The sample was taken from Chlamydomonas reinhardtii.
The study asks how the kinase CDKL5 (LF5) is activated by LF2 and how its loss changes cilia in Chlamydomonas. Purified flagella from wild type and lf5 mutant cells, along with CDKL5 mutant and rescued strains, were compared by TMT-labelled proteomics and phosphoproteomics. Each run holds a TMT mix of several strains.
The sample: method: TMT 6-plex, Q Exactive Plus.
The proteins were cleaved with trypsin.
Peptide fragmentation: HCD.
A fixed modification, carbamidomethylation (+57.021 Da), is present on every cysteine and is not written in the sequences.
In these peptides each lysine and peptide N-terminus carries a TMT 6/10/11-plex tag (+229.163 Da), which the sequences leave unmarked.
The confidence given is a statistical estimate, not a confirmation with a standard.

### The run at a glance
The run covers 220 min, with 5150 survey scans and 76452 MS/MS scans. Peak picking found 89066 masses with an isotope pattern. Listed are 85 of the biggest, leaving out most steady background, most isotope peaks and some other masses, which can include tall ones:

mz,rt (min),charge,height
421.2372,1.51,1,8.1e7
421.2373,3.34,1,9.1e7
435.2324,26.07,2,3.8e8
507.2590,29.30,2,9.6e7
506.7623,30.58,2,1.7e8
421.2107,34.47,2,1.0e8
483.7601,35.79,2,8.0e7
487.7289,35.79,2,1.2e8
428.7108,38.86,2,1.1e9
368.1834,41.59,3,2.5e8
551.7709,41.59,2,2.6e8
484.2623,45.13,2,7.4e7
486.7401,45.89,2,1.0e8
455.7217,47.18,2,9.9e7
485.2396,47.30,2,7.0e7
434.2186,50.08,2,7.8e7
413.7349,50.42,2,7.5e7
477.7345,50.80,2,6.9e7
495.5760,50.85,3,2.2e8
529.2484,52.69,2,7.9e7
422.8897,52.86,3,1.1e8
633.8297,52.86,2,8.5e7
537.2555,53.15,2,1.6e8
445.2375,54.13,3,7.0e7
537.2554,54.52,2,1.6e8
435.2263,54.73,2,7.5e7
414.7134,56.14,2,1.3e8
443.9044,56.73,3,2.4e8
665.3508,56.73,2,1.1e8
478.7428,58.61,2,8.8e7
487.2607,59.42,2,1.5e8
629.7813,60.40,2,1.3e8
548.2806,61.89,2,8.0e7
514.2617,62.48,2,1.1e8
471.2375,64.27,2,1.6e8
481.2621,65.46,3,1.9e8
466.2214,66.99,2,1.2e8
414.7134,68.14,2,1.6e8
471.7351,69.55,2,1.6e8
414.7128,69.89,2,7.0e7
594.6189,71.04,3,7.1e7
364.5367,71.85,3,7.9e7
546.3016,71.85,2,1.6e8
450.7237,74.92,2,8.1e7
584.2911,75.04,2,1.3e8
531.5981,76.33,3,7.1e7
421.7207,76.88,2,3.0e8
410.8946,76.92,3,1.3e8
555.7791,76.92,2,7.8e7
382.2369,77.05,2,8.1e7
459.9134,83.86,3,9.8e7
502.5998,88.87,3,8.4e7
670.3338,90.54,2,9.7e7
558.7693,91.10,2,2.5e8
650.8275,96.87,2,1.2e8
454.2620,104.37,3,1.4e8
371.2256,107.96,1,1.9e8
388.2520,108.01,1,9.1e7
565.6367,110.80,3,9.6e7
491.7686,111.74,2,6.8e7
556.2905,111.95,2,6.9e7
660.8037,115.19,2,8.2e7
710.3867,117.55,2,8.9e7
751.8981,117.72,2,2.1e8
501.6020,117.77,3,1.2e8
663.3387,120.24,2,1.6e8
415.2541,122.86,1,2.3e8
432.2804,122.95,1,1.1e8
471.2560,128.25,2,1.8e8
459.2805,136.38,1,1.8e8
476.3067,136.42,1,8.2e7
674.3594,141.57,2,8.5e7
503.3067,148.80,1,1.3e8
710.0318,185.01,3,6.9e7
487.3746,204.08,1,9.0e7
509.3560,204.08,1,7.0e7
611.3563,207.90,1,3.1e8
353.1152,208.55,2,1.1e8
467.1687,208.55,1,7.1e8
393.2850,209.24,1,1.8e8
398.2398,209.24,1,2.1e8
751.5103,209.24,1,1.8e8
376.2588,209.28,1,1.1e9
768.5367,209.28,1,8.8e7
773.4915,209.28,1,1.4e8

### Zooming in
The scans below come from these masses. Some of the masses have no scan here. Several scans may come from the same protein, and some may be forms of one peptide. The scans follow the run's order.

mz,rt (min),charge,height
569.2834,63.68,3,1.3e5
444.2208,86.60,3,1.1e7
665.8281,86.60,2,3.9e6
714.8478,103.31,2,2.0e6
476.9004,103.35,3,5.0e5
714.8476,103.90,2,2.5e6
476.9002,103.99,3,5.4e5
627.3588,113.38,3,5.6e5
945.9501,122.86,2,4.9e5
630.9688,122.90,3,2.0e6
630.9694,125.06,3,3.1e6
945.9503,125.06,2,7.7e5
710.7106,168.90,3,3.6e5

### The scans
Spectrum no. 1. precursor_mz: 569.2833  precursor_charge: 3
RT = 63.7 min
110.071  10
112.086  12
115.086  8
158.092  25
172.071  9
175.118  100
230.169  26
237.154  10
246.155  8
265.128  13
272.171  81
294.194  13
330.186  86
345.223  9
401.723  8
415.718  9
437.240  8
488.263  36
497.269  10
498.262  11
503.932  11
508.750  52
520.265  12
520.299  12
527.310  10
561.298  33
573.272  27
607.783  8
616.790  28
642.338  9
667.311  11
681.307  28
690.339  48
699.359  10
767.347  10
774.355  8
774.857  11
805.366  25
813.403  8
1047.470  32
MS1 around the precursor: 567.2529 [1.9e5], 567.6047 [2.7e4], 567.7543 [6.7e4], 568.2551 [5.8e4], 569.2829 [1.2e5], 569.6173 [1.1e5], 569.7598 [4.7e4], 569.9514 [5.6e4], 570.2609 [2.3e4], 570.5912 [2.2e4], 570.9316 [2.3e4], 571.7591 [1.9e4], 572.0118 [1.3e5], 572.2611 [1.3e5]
Top hit: SRADGNADESEVAR
Chance of being right: 0.99
Fragment annotation: 175.118 = y1+; 246.155 = y2+; 345.223 = y3+; 561.298 = y5+; 690.339 = y6+; 805.366 = y7+; 1047.470 = y10+; 237.154 = b2++; 330.186 = b4++; 415.718 = b6++; 508.750 = b8++; 573.272 = b9++; 616.790 = b10++; 681.307 = b11++; 158.092 = y1-NH3+; 527.310 = b3-NH3+; 642.338 = b4-NH3+; 699.359 = b5-NH3+; 813.403 = b6-NH3+; 607.783 = b10-H2O++; 172.071 = internal GN; 112.086 = imm R-NH3; 230.169 = cleaved tag

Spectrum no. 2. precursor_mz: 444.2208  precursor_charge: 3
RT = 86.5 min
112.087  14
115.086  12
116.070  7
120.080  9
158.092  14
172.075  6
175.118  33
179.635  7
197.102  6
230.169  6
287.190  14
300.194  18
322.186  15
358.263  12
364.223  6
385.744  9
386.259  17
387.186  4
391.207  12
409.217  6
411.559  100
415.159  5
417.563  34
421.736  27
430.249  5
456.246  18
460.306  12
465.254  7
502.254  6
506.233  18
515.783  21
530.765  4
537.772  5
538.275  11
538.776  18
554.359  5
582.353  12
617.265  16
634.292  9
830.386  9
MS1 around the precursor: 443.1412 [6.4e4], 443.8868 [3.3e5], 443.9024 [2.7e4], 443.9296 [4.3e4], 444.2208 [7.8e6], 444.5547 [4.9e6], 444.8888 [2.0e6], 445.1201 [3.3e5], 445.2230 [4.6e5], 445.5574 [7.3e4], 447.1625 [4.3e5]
Top hit: GVGRQDS[Phospho]FR
Chance of being right: 0.99
Fragment annotation: 175.118 = y1+; 322.186 = y2+; 287.190 = b1+; 386.259 = b2+; 300.194 = b4++; 364.223 = b5++; 421.736 = b6++; 158.092 = y1-NH3+; 391.207 = y3-H3PO4+; 506.233 = y4-H3PO4+; 634.292 = y5-H3PO4+; 582.353 = b4-NH3+; 456.246 = b7-H3PO4++; 358.263 = a2+; 411.559 = p-H3PO4+++; 112.087 = imm R-NH3; 120.080 = imm F; 230.169 = cleaved tag

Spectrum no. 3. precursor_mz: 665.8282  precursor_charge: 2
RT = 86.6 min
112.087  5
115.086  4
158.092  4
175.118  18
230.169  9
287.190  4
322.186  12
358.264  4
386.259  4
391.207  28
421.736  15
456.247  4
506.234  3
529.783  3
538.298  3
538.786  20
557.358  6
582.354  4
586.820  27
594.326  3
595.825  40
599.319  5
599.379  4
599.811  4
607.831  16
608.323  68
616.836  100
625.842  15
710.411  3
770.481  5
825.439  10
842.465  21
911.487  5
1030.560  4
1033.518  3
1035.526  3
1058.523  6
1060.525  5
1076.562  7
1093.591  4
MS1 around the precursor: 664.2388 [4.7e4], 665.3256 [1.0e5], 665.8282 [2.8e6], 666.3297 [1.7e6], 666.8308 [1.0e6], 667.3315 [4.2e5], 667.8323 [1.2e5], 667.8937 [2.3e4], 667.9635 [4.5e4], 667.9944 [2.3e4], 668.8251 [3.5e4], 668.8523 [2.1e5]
The same neutral mass as scan 2, in a different charge state and at about the same time. The peaks in common include that scan's b1+, b2+, b6++, y1+ and y2+.
Top hit: GVGRQDS[Phospho]FR
Chance of being right: 0.99
Fragment annotation: 175.118 = y1+; 322.186 = y2+; 287.190 = b1+; 386.259 = b2+; 599.379 = b4+; 842.465 = b6+; 421.736 = b6++; 158.092 = y1-NH3+; 391.207 = y3-H3PO4+; 506.234 = y4-H3PO4+; 582.354 = b4-NH3+; 710.411 = b5-NH3+; 825.439 = b6-NH3+; 911.487 = b7-H3PO4+; 456.247 = b7-H3PO4++; 529.783 = b8-H3PO4++; 358.264 = a2+; 616.836 = p-H3PO4++; 112.087 = imm R-NH3; 230.169 = cleaved tag

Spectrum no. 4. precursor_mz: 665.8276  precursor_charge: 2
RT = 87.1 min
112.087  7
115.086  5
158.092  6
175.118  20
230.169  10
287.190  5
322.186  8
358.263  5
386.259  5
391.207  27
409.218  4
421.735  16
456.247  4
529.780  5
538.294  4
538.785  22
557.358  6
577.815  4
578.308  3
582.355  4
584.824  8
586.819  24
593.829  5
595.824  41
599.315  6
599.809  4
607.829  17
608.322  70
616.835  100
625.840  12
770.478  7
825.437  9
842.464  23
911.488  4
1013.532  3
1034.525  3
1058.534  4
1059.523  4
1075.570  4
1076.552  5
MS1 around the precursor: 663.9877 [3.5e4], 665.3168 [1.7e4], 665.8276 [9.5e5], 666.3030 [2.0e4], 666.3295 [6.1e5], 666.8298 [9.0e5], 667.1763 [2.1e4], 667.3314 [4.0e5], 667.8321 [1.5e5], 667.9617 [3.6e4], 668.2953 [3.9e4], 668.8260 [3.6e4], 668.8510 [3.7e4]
Same neutral mass as scan 2, at another charge. Shared peaks include that scan's b1+, b2+, b6++, y1+ and y2+.
Top hit: GVGRQDS[Phospho]FR
Chance of being right: 0.99
Fragment annotation: 175.118 = y1+; 322.186 = y2+; 287.190 = b1+; 386.259 = b2+; 842.464 = b6+; 421.735 = b6++; 158.092 = y1-NH3+; 391.207 = y3-H3PO4+; 582.355 = b4-NH3+; 825.437 = b6-NH3+; 911.488 = b7-H3PO4+; 456.247 = b7-H3PO4++; 529.780 = b8-H3PO4++; 358.263 = a2+; 616.835 = p-H3PO4++; 112.087 = imm R-NH3; 230.169 = cleaved tag

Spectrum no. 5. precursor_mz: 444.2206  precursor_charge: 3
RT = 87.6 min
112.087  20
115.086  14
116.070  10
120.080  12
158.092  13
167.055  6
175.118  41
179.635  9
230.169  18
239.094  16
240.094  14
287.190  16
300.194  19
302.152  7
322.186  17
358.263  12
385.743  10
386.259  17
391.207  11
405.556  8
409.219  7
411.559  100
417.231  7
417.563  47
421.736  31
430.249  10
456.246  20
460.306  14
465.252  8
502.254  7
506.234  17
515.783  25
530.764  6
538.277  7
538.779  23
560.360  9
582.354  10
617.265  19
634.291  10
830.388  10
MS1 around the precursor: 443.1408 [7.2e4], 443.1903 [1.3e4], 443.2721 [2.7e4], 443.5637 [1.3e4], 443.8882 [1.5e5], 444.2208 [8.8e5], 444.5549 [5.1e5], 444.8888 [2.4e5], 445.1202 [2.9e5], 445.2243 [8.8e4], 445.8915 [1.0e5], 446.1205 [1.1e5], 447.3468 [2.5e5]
Same precursor as scan 2. Shared peaks include scan 2's b1+, b2+, b4++, b6++, y1+ and y2+.
Top hit: GVGRQDS[Phospho]FR
Chance of being right: 0.99
Fragment annotation: 175.118 = y1+; 322.186 = y2+; 287.190 = b1+; 386.259 = b2+; 300.194 = b4++; 421.736 = b6++; 158.092 = y1-NH3+; 391.207 = y3-H3PO4+; 506.234 = y4-H3PO4+; 634.291 = y5-H3PO4+; 582.354 = b4-NH3+; 456.246 = b7-H3PO4++; 358.263 = a2+; 411.559 = p-H3PO4+++; 112.087 = imm R-NH3; 120.080 = imm F; 230.169 = cleaved tag

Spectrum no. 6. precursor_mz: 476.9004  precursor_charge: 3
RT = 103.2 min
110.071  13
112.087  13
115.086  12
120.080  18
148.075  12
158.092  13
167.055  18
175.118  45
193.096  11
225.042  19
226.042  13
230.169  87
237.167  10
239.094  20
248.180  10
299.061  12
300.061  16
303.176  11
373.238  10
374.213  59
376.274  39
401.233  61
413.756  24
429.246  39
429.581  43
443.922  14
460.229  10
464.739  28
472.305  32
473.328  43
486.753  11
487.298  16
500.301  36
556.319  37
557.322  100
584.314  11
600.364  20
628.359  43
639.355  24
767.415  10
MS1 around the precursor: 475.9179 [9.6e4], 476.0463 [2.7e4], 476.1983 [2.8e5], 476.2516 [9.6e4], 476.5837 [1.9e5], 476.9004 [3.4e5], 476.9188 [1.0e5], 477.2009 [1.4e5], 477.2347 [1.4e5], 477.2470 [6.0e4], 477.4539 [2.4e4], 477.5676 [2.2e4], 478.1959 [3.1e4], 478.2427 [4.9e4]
Top hit: GGGVGAM[Oxidation]S[Phospho]IAQR
Chance of being right: 0.99
Fragment annotation: 175.118 = y1+; 303.176 = y2+; 374.213 = y3+; 487.298 = y4+; 401.233 = b3+; 500.301 = b4+; 557.322 = b5+; 628.359 = b6+; 158.092 = y1-NH3+; 556.319 = y5-H3PO4+; 373.238 = a3+; 472.305 = a4+; 600.364 = a6+; 112.087 = imm R-NH3; 230.169 = cleaved tag

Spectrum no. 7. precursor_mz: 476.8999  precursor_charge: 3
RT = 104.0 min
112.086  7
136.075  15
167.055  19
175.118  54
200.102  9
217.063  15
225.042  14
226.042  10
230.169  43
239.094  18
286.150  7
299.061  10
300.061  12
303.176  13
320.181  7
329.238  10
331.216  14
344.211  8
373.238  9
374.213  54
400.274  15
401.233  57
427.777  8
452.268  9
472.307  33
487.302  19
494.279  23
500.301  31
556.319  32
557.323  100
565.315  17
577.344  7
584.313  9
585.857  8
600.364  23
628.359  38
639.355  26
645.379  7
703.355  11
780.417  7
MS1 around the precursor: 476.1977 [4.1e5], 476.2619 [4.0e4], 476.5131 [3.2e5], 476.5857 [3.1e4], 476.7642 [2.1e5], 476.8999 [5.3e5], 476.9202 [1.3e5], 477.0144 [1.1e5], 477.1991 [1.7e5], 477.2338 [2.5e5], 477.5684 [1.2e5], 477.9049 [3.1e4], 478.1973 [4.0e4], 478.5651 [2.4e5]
The same precursor as scan 6. The peaks in common include that scan's b3+, b4+, b5+, b6+, y1+, y2+, y3+ and y4+.
Top hit: GGGVGAM[Oxidation]S[Phospho]IAQR
Chance of being right: 0.99
Fragment annotation: 175.118 = y1+; 303.176 = y2+; 374.213 = y3+; 487.302 = y4+; 344.211 = b2+; 401.233 = b3+; 500.301 = b4+; 557.323 = b5+; 628.359 = b6+; 286.150 = y2-NH3+; 556.319 = y5-H3PO4+; 703.355 = y6-H3PO4+; 373.238 = a3+; 472.307 = a4+; 600.364 = a6+; 200.102 = internal AQ; 112.086 = imm R-NH3; 230.169 = cleaved tag

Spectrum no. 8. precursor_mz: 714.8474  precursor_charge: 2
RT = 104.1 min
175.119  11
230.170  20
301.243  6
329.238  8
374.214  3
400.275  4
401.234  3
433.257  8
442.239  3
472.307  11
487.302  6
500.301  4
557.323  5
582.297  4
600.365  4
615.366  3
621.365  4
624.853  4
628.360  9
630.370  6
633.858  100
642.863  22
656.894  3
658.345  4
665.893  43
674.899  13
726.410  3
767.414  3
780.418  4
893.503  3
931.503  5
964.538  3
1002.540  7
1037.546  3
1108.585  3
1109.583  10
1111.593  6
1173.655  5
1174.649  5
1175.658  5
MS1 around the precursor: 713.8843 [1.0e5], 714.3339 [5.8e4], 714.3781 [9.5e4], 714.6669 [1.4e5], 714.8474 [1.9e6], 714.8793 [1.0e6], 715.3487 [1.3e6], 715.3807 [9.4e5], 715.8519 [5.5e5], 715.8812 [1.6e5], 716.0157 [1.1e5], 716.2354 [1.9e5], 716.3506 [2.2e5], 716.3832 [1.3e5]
The same neutral mass as scan 6, at another charge. The peaks in common include that scan's b3+, b4+, b5+, b6+, y1+, y3+ and y4+.
Top hit: GGGVGAM[Oxidation]S[Phospho]IAQR
Chance of being right: 0.90
Fragment annotation: 175.119 = y1+; 374.214 = y3+; 487.302 = y4+; 401.234 = b3+; 500.301 = b4+; 557.323 = b5+; 628.360 = b6+; 472.307 = a4+; 600.365 = a6+; 230.170 = cleaved tag

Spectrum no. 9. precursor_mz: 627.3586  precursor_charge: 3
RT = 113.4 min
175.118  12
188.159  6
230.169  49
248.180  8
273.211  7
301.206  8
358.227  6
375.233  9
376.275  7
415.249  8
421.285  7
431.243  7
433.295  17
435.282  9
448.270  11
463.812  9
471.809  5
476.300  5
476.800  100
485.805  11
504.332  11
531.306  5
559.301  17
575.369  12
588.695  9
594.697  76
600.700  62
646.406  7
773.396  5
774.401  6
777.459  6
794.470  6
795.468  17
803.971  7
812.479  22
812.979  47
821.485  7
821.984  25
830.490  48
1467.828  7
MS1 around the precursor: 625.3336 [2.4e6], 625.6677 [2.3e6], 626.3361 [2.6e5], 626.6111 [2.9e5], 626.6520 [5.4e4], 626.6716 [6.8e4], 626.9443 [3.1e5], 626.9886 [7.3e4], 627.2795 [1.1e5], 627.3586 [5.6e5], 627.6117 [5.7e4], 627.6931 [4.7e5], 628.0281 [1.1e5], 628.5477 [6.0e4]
Top hit: AGGPKT[Phospho]PSAAAGK
Chance of being right: 0.99
Fragment annotation: 376.275 = y1+; 433.295 = y2+; 504.332 = y3+; 575.369 = y4+; 646.406 = y5+; 830.490 = y7+; 301.206 = b1+; 358.227 = b2+; 415.249 = b3+; 435.282 = b5++; 812.479 = y7-H2O+; 476.800 = b6-H3PO4++; 273.211 = a1+; 594.697 = p-H3PO4+++; 230.169 = cleaved tag

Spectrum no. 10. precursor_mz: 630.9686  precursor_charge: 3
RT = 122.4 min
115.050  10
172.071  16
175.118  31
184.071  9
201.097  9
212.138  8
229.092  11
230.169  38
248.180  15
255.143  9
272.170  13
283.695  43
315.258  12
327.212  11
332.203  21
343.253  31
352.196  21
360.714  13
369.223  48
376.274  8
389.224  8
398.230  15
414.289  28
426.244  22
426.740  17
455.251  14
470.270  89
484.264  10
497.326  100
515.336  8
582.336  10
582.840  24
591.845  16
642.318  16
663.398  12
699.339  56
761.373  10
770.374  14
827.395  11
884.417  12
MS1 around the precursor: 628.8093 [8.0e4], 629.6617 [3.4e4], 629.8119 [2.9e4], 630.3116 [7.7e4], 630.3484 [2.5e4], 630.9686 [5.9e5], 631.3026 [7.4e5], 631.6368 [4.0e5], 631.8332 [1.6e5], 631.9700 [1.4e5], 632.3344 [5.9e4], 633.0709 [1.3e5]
Top hit: LATPS[Phospho]GGGGGGAGGDTPPR
Chance of being right: 0.60
Competing matches: LAT[Phospho]PSGGGGGGAGGDTPPR (confidence 0.40)
Fragment annotation for the leading candidate: 175.118 = y1+; 272.170 = y2+; 369.223 = y3+; 470.270 = y4+; 642.318 = y6+; 699.339 = y7+; 770.374 = y8+; 827.395 = y9+; 884.417 = y10+; 343.253 = b1+; 414.289 = b2+; 515.336 = b3+; 255.143 = y2-NH3+; 352.196 = y3-NH3+; 497.326 = b3-H2O+; 761.373 = b5-H2O+; 315.258 = a1+; 115.050 = internal GG; 172.071 = internal GGG; 229.092 = internal GGGG; 230.169 = cleaved tag

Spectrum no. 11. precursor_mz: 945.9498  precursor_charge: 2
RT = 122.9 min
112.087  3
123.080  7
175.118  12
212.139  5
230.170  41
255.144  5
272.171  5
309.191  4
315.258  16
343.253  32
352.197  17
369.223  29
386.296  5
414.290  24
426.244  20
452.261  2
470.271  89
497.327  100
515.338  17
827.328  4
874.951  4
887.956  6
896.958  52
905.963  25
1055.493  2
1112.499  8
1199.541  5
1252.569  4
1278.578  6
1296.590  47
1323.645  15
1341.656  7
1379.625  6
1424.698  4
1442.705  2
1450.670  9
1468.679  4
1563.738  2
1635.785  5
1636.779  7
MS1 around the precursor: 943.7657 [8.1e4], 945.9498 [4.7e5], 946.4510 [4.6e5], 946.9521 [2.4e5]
Top hit: LAT[Phospho]PSGGGGGGAGGDTPPR
Chance of being right: 0.98
Fragment annotation: 175.118 = y1+; 272.171 = y2+; 369.223 = y3+; 470.271 = y4+; 1055.493 = y13+; 1112.499 = y14+; 1199.541 = y15+; 1296.590 = y16+; 343.253 = b1+; 414.290 = b2+; 255.144 = y2-NH3+; 352.197 = y3-NH3+; 452.261 = y4-H2O+; 1278.578 = y16-H2O+; 1379.625 = y17-H3PO4+; 1450.670 = y18-H3PO4+; 497.327 = b3-H3PO4+; 1323.645 = b15-H3PO4+; 1424.698 = b16-H3PO4+; 315.258 = a1+; 386.296 = a2+; 896.958 = p-H3PO4++; 112.087 = imm R-NH3; 230.170 = cleaved tag

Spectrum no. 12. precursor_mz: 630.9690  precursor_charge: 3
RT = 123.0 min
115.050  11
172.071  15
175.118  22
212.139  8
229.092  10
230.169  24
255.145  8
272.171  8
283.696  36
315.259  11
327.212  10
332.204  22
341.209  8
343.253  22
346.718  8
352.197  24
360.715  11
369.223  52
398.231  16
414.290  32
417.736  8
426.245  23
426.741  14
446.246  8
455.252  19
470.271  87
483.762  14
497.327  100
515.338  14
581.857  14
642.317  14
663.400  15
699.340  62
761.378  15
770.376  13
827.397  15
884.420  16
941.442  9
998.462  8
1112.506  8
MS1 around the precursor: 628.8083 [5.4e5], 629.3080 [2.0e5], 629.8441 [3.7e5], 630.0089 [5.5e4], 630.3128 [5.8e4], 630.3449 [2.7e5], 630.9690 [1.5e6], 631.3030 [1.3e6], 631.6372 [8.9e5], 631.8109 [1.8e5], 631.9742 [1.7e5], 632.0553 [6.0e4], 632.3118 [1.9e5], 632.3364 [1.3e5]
The same neutral mass as scan 11, in a different charge state and at about the same time. A modification may sit on another residue here, which would move the fragments between the two sites. The peaks in common include scan 11's b1+, b2+, y1+, y2+, y3+, y4+ and y14+.
Top hit: LATPS[Phospho]GGGGGGAGGDTPPR
Chance of being right: 0.75
Competing matches: LAT[Phospho]PSGGGGGGAGGDTPPR (confidence 0.20)
Fragment annotation for the leading candidate: 175.118 = y1+; 272.171 = y2+; 369.223 = y3+; 470.271 = y4+; 642.317 = y6+; 699.340 = y7+; 770.376 = y8+; 827.397 = y9+; 884.420 = y10+; 941.442 = y11+; 998.462 = y12+; 1112.506 = y14+; 343.253 = b1+; 414.290 = b2+; 515.338 = b3+; 255.145 = y2-NH3+; 352.197 = y3-NH3+; 497.327 = b3-H2O+; 761.378 = b5-H2O+; 315.259 = a1+; 115.050 = internal GG; 172.071 = internal GGG; 229.092 = internal GGGG; 230.169 = cleaved tag

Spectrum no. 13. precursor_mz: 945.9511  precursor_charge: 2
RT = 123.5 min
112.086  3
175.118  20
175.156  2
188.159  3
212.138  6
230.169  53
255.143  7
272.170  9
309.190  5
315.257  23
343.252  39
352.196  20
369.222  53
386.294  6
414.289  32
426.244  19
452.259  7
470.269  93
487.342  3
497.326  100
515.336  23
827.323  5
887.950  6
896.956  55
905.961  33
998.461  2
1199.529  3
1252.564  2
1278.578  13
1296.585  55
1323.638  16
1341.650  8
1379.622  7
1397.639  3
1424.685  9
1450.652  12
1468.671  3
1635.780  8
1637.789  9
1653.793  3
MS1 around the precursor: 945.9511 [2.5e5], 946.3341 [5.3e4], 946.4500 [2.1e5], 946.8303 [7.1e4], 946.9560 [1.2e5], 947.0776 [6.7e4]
Same precursor as scan 11. Shared peaks include scan 11's b1+, b2+, y1+, y2+, y3+, y4+, y15+ and y16+.
Top hit: LAT[Phospho]PSGGGGGGAGGDTPPR
Chance of being right: 0.95
Fragment annotation: 175.118 = y1+; 272.170 = y2+; 369.222 = y3+; 470.269 = y4+; 998.461 = y12+; 1199.529 = y15+; 1296.585 = y16+; 343.252 = b1+; 414.289 = b2+; 255.143 = y2-NH3+; 352.196 = y3-NH3+; 452.259 = y4-H2O+; 1278.578 = y16-H2O+; 1379.622 = y17-H3PO4+; 1450.652 = y18-H3PO4+; 497.326 = b3-H3PO4+; 1323.638 = b15-H3PO4+; 1424.685 = b16-H3PO4+; 315.257 = a1+; 386.294 = a2+; 896.956 = p-H3PO4++; 112.086 = imm R-NH3; 230.169 = cleaved tag

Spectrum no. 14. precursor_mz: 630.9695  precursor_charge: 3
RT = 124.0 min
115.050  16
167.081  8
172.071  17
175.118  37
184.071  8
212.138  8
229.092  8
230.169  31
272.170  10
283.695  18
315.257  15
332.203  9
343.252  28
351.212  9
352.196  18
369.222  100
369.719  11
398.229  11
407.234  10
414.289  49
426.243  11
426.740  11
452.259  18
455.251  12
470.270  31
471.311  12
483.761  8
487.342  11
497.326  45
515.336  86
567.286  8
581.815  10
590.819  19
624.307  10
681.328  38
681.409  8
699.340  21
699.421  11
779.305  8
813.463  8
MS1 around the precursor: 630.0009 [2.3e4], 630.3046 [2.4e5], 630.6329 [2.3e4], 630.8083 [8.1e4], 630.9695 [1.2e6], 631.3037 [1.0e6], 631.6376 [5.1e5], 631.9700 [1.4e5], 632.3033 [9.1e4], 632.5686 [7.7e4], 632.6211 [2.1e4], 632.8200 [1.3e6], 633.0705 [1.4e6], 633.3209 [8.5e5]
Same neutral mass as scan 13, at another charge. A modification may sit on another residue here, which would move the fragments between the two sites. Shared peaks include scan 13's b1+, b2+, y1+, y2+ and y3+.
Top hit: LATPSGGGGGGAGGDT[Phospho]PPR
Chance of being right: 0.98
Fragment annotation: 175.118 = y1+; 272.170 = y2+; 369.222 = y3+; 779.305 = y7+; 343.252 = b1+; 414.289 = b2+; 515.336 = b3+; 699.421 = b5+; 813.463 = b7+; 351.212 = y3-H2O+; 352.196 = y3-NH3+; 452.259 = y4-H3PO4+; 567.286 = y5-H3PO4+; 624.307 = y6-H3PO4+; 681.328 = y7-H3PO4+; 497.326 = b3-H2O+; 681.409 = b5-H2O+; 315.257 = a1+; 487.342 = a3+; 115.050 = internal GG; 172.071 = internal GGG; 229.092 = internal GGGG; 230.169 = cleaved tag

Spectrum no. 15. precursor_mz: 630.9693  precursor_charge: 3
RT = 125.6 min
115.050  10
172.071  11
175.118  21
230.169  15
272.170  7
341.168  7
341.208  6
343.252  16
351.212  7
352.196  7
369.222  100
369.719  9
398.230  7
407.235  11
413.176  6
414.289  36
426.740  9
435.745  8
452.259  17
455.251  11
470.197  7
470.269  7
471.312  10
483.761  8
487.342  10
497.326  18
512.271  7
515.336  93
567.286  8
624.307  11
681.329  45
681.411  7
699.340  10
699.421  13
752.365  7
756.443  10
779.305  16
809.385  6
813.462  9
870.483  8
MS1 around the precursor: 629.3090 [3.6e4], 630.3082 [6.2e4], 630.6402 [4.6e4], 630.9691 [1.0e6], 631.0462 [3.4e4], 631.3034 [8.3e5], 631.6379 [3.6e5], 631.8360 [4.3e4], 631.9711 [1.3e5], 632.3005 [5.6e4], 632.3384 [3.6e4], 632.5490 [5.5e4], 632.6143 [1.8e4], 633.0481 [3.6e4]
The same precursor as scan 14, but 2 min later. Shared peaks include that scan's b2+, b3+, b5+, b7+, y1+, y2+, y3+ and y7+.
Top hit: LATPSGGGGGGAGGDT[Phospho]PPR
Chance of being right: 0.99
Fragment annotation: 175.118 = y1+; 272.170 = y2+; 369.222 = y3+; 779.305 = y7+; 343.252 = b1+; 414.289 = b2+; 515.336 = b3+; 699.421 = b5+; 756.443 = b6+; 813.462 = b7+; 870.483 = b8+; 351.212 = y3-H2O+; 352.196 = y3-NH3+; 452.259 = y4-H3PO4+; 567.286 = y5-H3PO4+; 624.307 = y6-H3PO4+; 681.329 = y7-H3PO4+; 341.168 = y7-H3PO4++; 752.365 = y8-H3PO4+; 809.385 = y9-H3PO4+; 497.326 = b3-H2O+; 681.411 = b5-H2O+; 487.342 = a3+; 115.050 = internal GG; 172.071 = internal GGG; 413.176 = internal PSGGGG; 230.169 = cleaved tag

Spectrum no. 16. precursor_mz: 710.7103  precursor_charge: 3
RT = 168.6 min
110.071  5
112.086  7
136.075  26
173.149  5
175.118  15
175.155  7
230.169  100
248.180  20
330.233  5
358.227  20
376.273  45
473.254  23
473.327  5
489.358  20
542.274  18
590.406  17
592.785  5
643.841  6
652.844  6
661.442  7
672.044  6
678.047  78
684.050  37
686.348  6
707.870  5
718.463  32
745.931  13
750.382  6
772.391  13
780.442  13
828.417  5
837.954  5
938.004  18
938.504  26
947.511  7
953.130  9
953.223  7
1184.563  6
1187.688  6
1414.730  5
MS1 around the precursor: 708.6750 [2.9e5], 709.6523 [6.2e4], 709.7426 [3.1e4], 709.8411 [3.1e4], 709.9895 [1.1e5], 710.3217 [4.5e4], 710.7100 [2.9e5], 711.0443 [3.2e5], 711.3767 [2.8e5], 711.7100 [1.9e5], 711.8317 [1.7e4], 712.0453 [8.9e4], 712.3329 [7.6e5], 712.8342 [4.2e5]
Top hit: QDS[Phospho]FRAGGGGGLGATLK
Chance of being right: 0.99
Fragment annotation: 376.273 = y1+; 489.358 = y2+; 590.406 = y3+; 661.442 = y4+; 718.463 = y5+; 1187.688 = y12+; 745.931 = y14++; 358.227 = b1+; 473.254 = b2+; 780.442 = y15-H3PO4++; 837.954 = y16-H3PO4++; 542.274 = b3-H3PO4+; 686.348 = b13-H3PO4++; 772.391 = b15-H3PO4++; 330.233 = a1+; 678.047 = p-H3PO4+++; 112.086 = imm R-NH3; 230.169 = cleaved tag

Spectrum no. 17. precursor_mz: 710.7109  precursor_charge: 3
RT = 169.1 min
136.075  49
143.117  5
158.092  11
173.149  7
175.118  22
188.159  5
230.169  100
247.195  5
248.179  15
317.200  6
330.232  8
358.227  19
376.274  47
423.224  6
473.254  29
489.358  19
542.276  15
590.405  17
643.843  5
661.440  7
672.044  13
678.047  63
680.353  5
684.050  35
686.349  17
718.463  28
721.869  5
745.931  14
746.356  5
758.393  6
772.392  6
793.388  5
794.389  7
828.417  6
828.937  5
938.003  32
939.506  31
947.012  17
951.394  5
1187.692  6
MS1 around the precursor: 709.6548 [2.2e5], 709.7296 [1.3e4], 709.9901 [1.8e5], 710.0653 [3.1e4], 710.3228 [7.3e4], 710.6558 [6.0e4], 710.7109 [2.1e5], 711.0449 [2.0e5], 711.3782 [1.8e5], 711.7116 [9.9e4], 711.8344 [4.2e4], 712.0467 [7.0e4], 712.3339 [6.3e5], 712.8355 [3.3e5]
Same precursor as scan 16. The peaks in common include that scan's b2+, y1+, y2+, y3+, y4+, y5+, y12+ and y14++.
Top hit: QDS[Phospho]FRAGGGGGLGATLK
Chance of being right: 0.99
Fragment annotation: 376.274 = y1+; 489.358 = y2+; 590.405 = y3+; 661.440 = y4+; 718.463 = y5+; 1187.692 = y12+; 745.931 = y14++; 358.227 = b1+; 473.254 = b2+; 542.276 = b3-H3PO4+; 423.224 = b5-H3PO4++; 686.349 = b13-H3PO4++; 721.869 = b14-H3PO4++; 772.392 = b15-H3PO4++; 828.937 = b16-H3PO4++; 330.232 = a1+; 678.047 = p-H3PO4+++; 230.169 = cleaved tag

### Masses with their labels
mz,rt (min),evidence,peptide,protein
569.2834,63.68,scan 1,SRADGNADESEVAR,Dynein regulatory complex subunit 7 (A0A2K3CXC4)
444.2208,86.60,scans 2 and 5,GVGRQDS[Phospho]FR,Dynein regulatory complex subunit 7 (A0A2K3CXC4)
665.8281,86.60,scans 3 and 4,GVGRQDS[Phospho]FR,Dynein regulatory complex subunit 7 (A0A2K3CXC4)
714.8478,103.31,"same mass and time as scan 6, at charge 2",GGGVGAM[Oxidation]S[Phospho]IAQR,Dynein regulatory complex subunit 7 (A0A2K3CXC4)
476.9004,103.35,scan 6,GGGVGAM[Oxidation]S[Phospho]IAQR,Dynein regulatory complex subunit 7 (A0A2K3CXC4)
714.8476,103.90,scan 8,GGGVGAM[Oxidation]S[Phospho]IAQR,Dynein regulatory complex subunit 7 (A0A2K3CXC4)
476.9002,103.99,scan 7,GGGVGAM[Oxidation]S[Phospho]IAQR,Dynein regulatory complex subunit 7 (A0A2K3CXC4)
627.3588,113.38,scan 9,AGGPKT[Phospho]PSAAAGK,Dynein regulatory complex subunit 7 (A0A2K3CXC4)
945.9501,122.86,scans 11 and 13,LAT[Phospho]PSGGGGGGAGGDTPPR,Dynein regulatory complex subunit 7 (A0A2K3CXC4)
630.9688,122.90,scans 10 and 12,LATPS[Phospho]GGGGGGAGGDTPPR (site uncertain),Dynein regulatory complex subunit 7 (A0A2K3CXC4)
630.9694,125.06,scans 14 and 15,LATPSGGGGGGAGGDT[Phospho]PPR,Dynein regulatory complex subunit 7 (A0A2K3CXC4)
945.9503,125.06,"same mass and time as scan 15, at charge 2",LATPSGGGGGGAGGDT[Phospho]PPR,Dynein regulatory complex subunit 7 (A0A2K3CXC4)
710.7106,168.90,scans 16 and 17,QDS[Phospho]FRAGGGGGLGATLK,Dynein regulatory complex subunit 7 (A0A2K3CXC4)

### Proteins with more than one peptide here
- Scans 1, 2, 3, 4, 5, 6, 7, 8, 9, 10, 11, 12, 13, 14, 15, 16 and 17: 6 peptides of Dynein regulatory complex subunit 7 (CHLRE_14g612700v5, A0A2K3CXC4). These scans cover residues 1013-1026, 1033-1078 and 1085-1103 of its 1598 residues.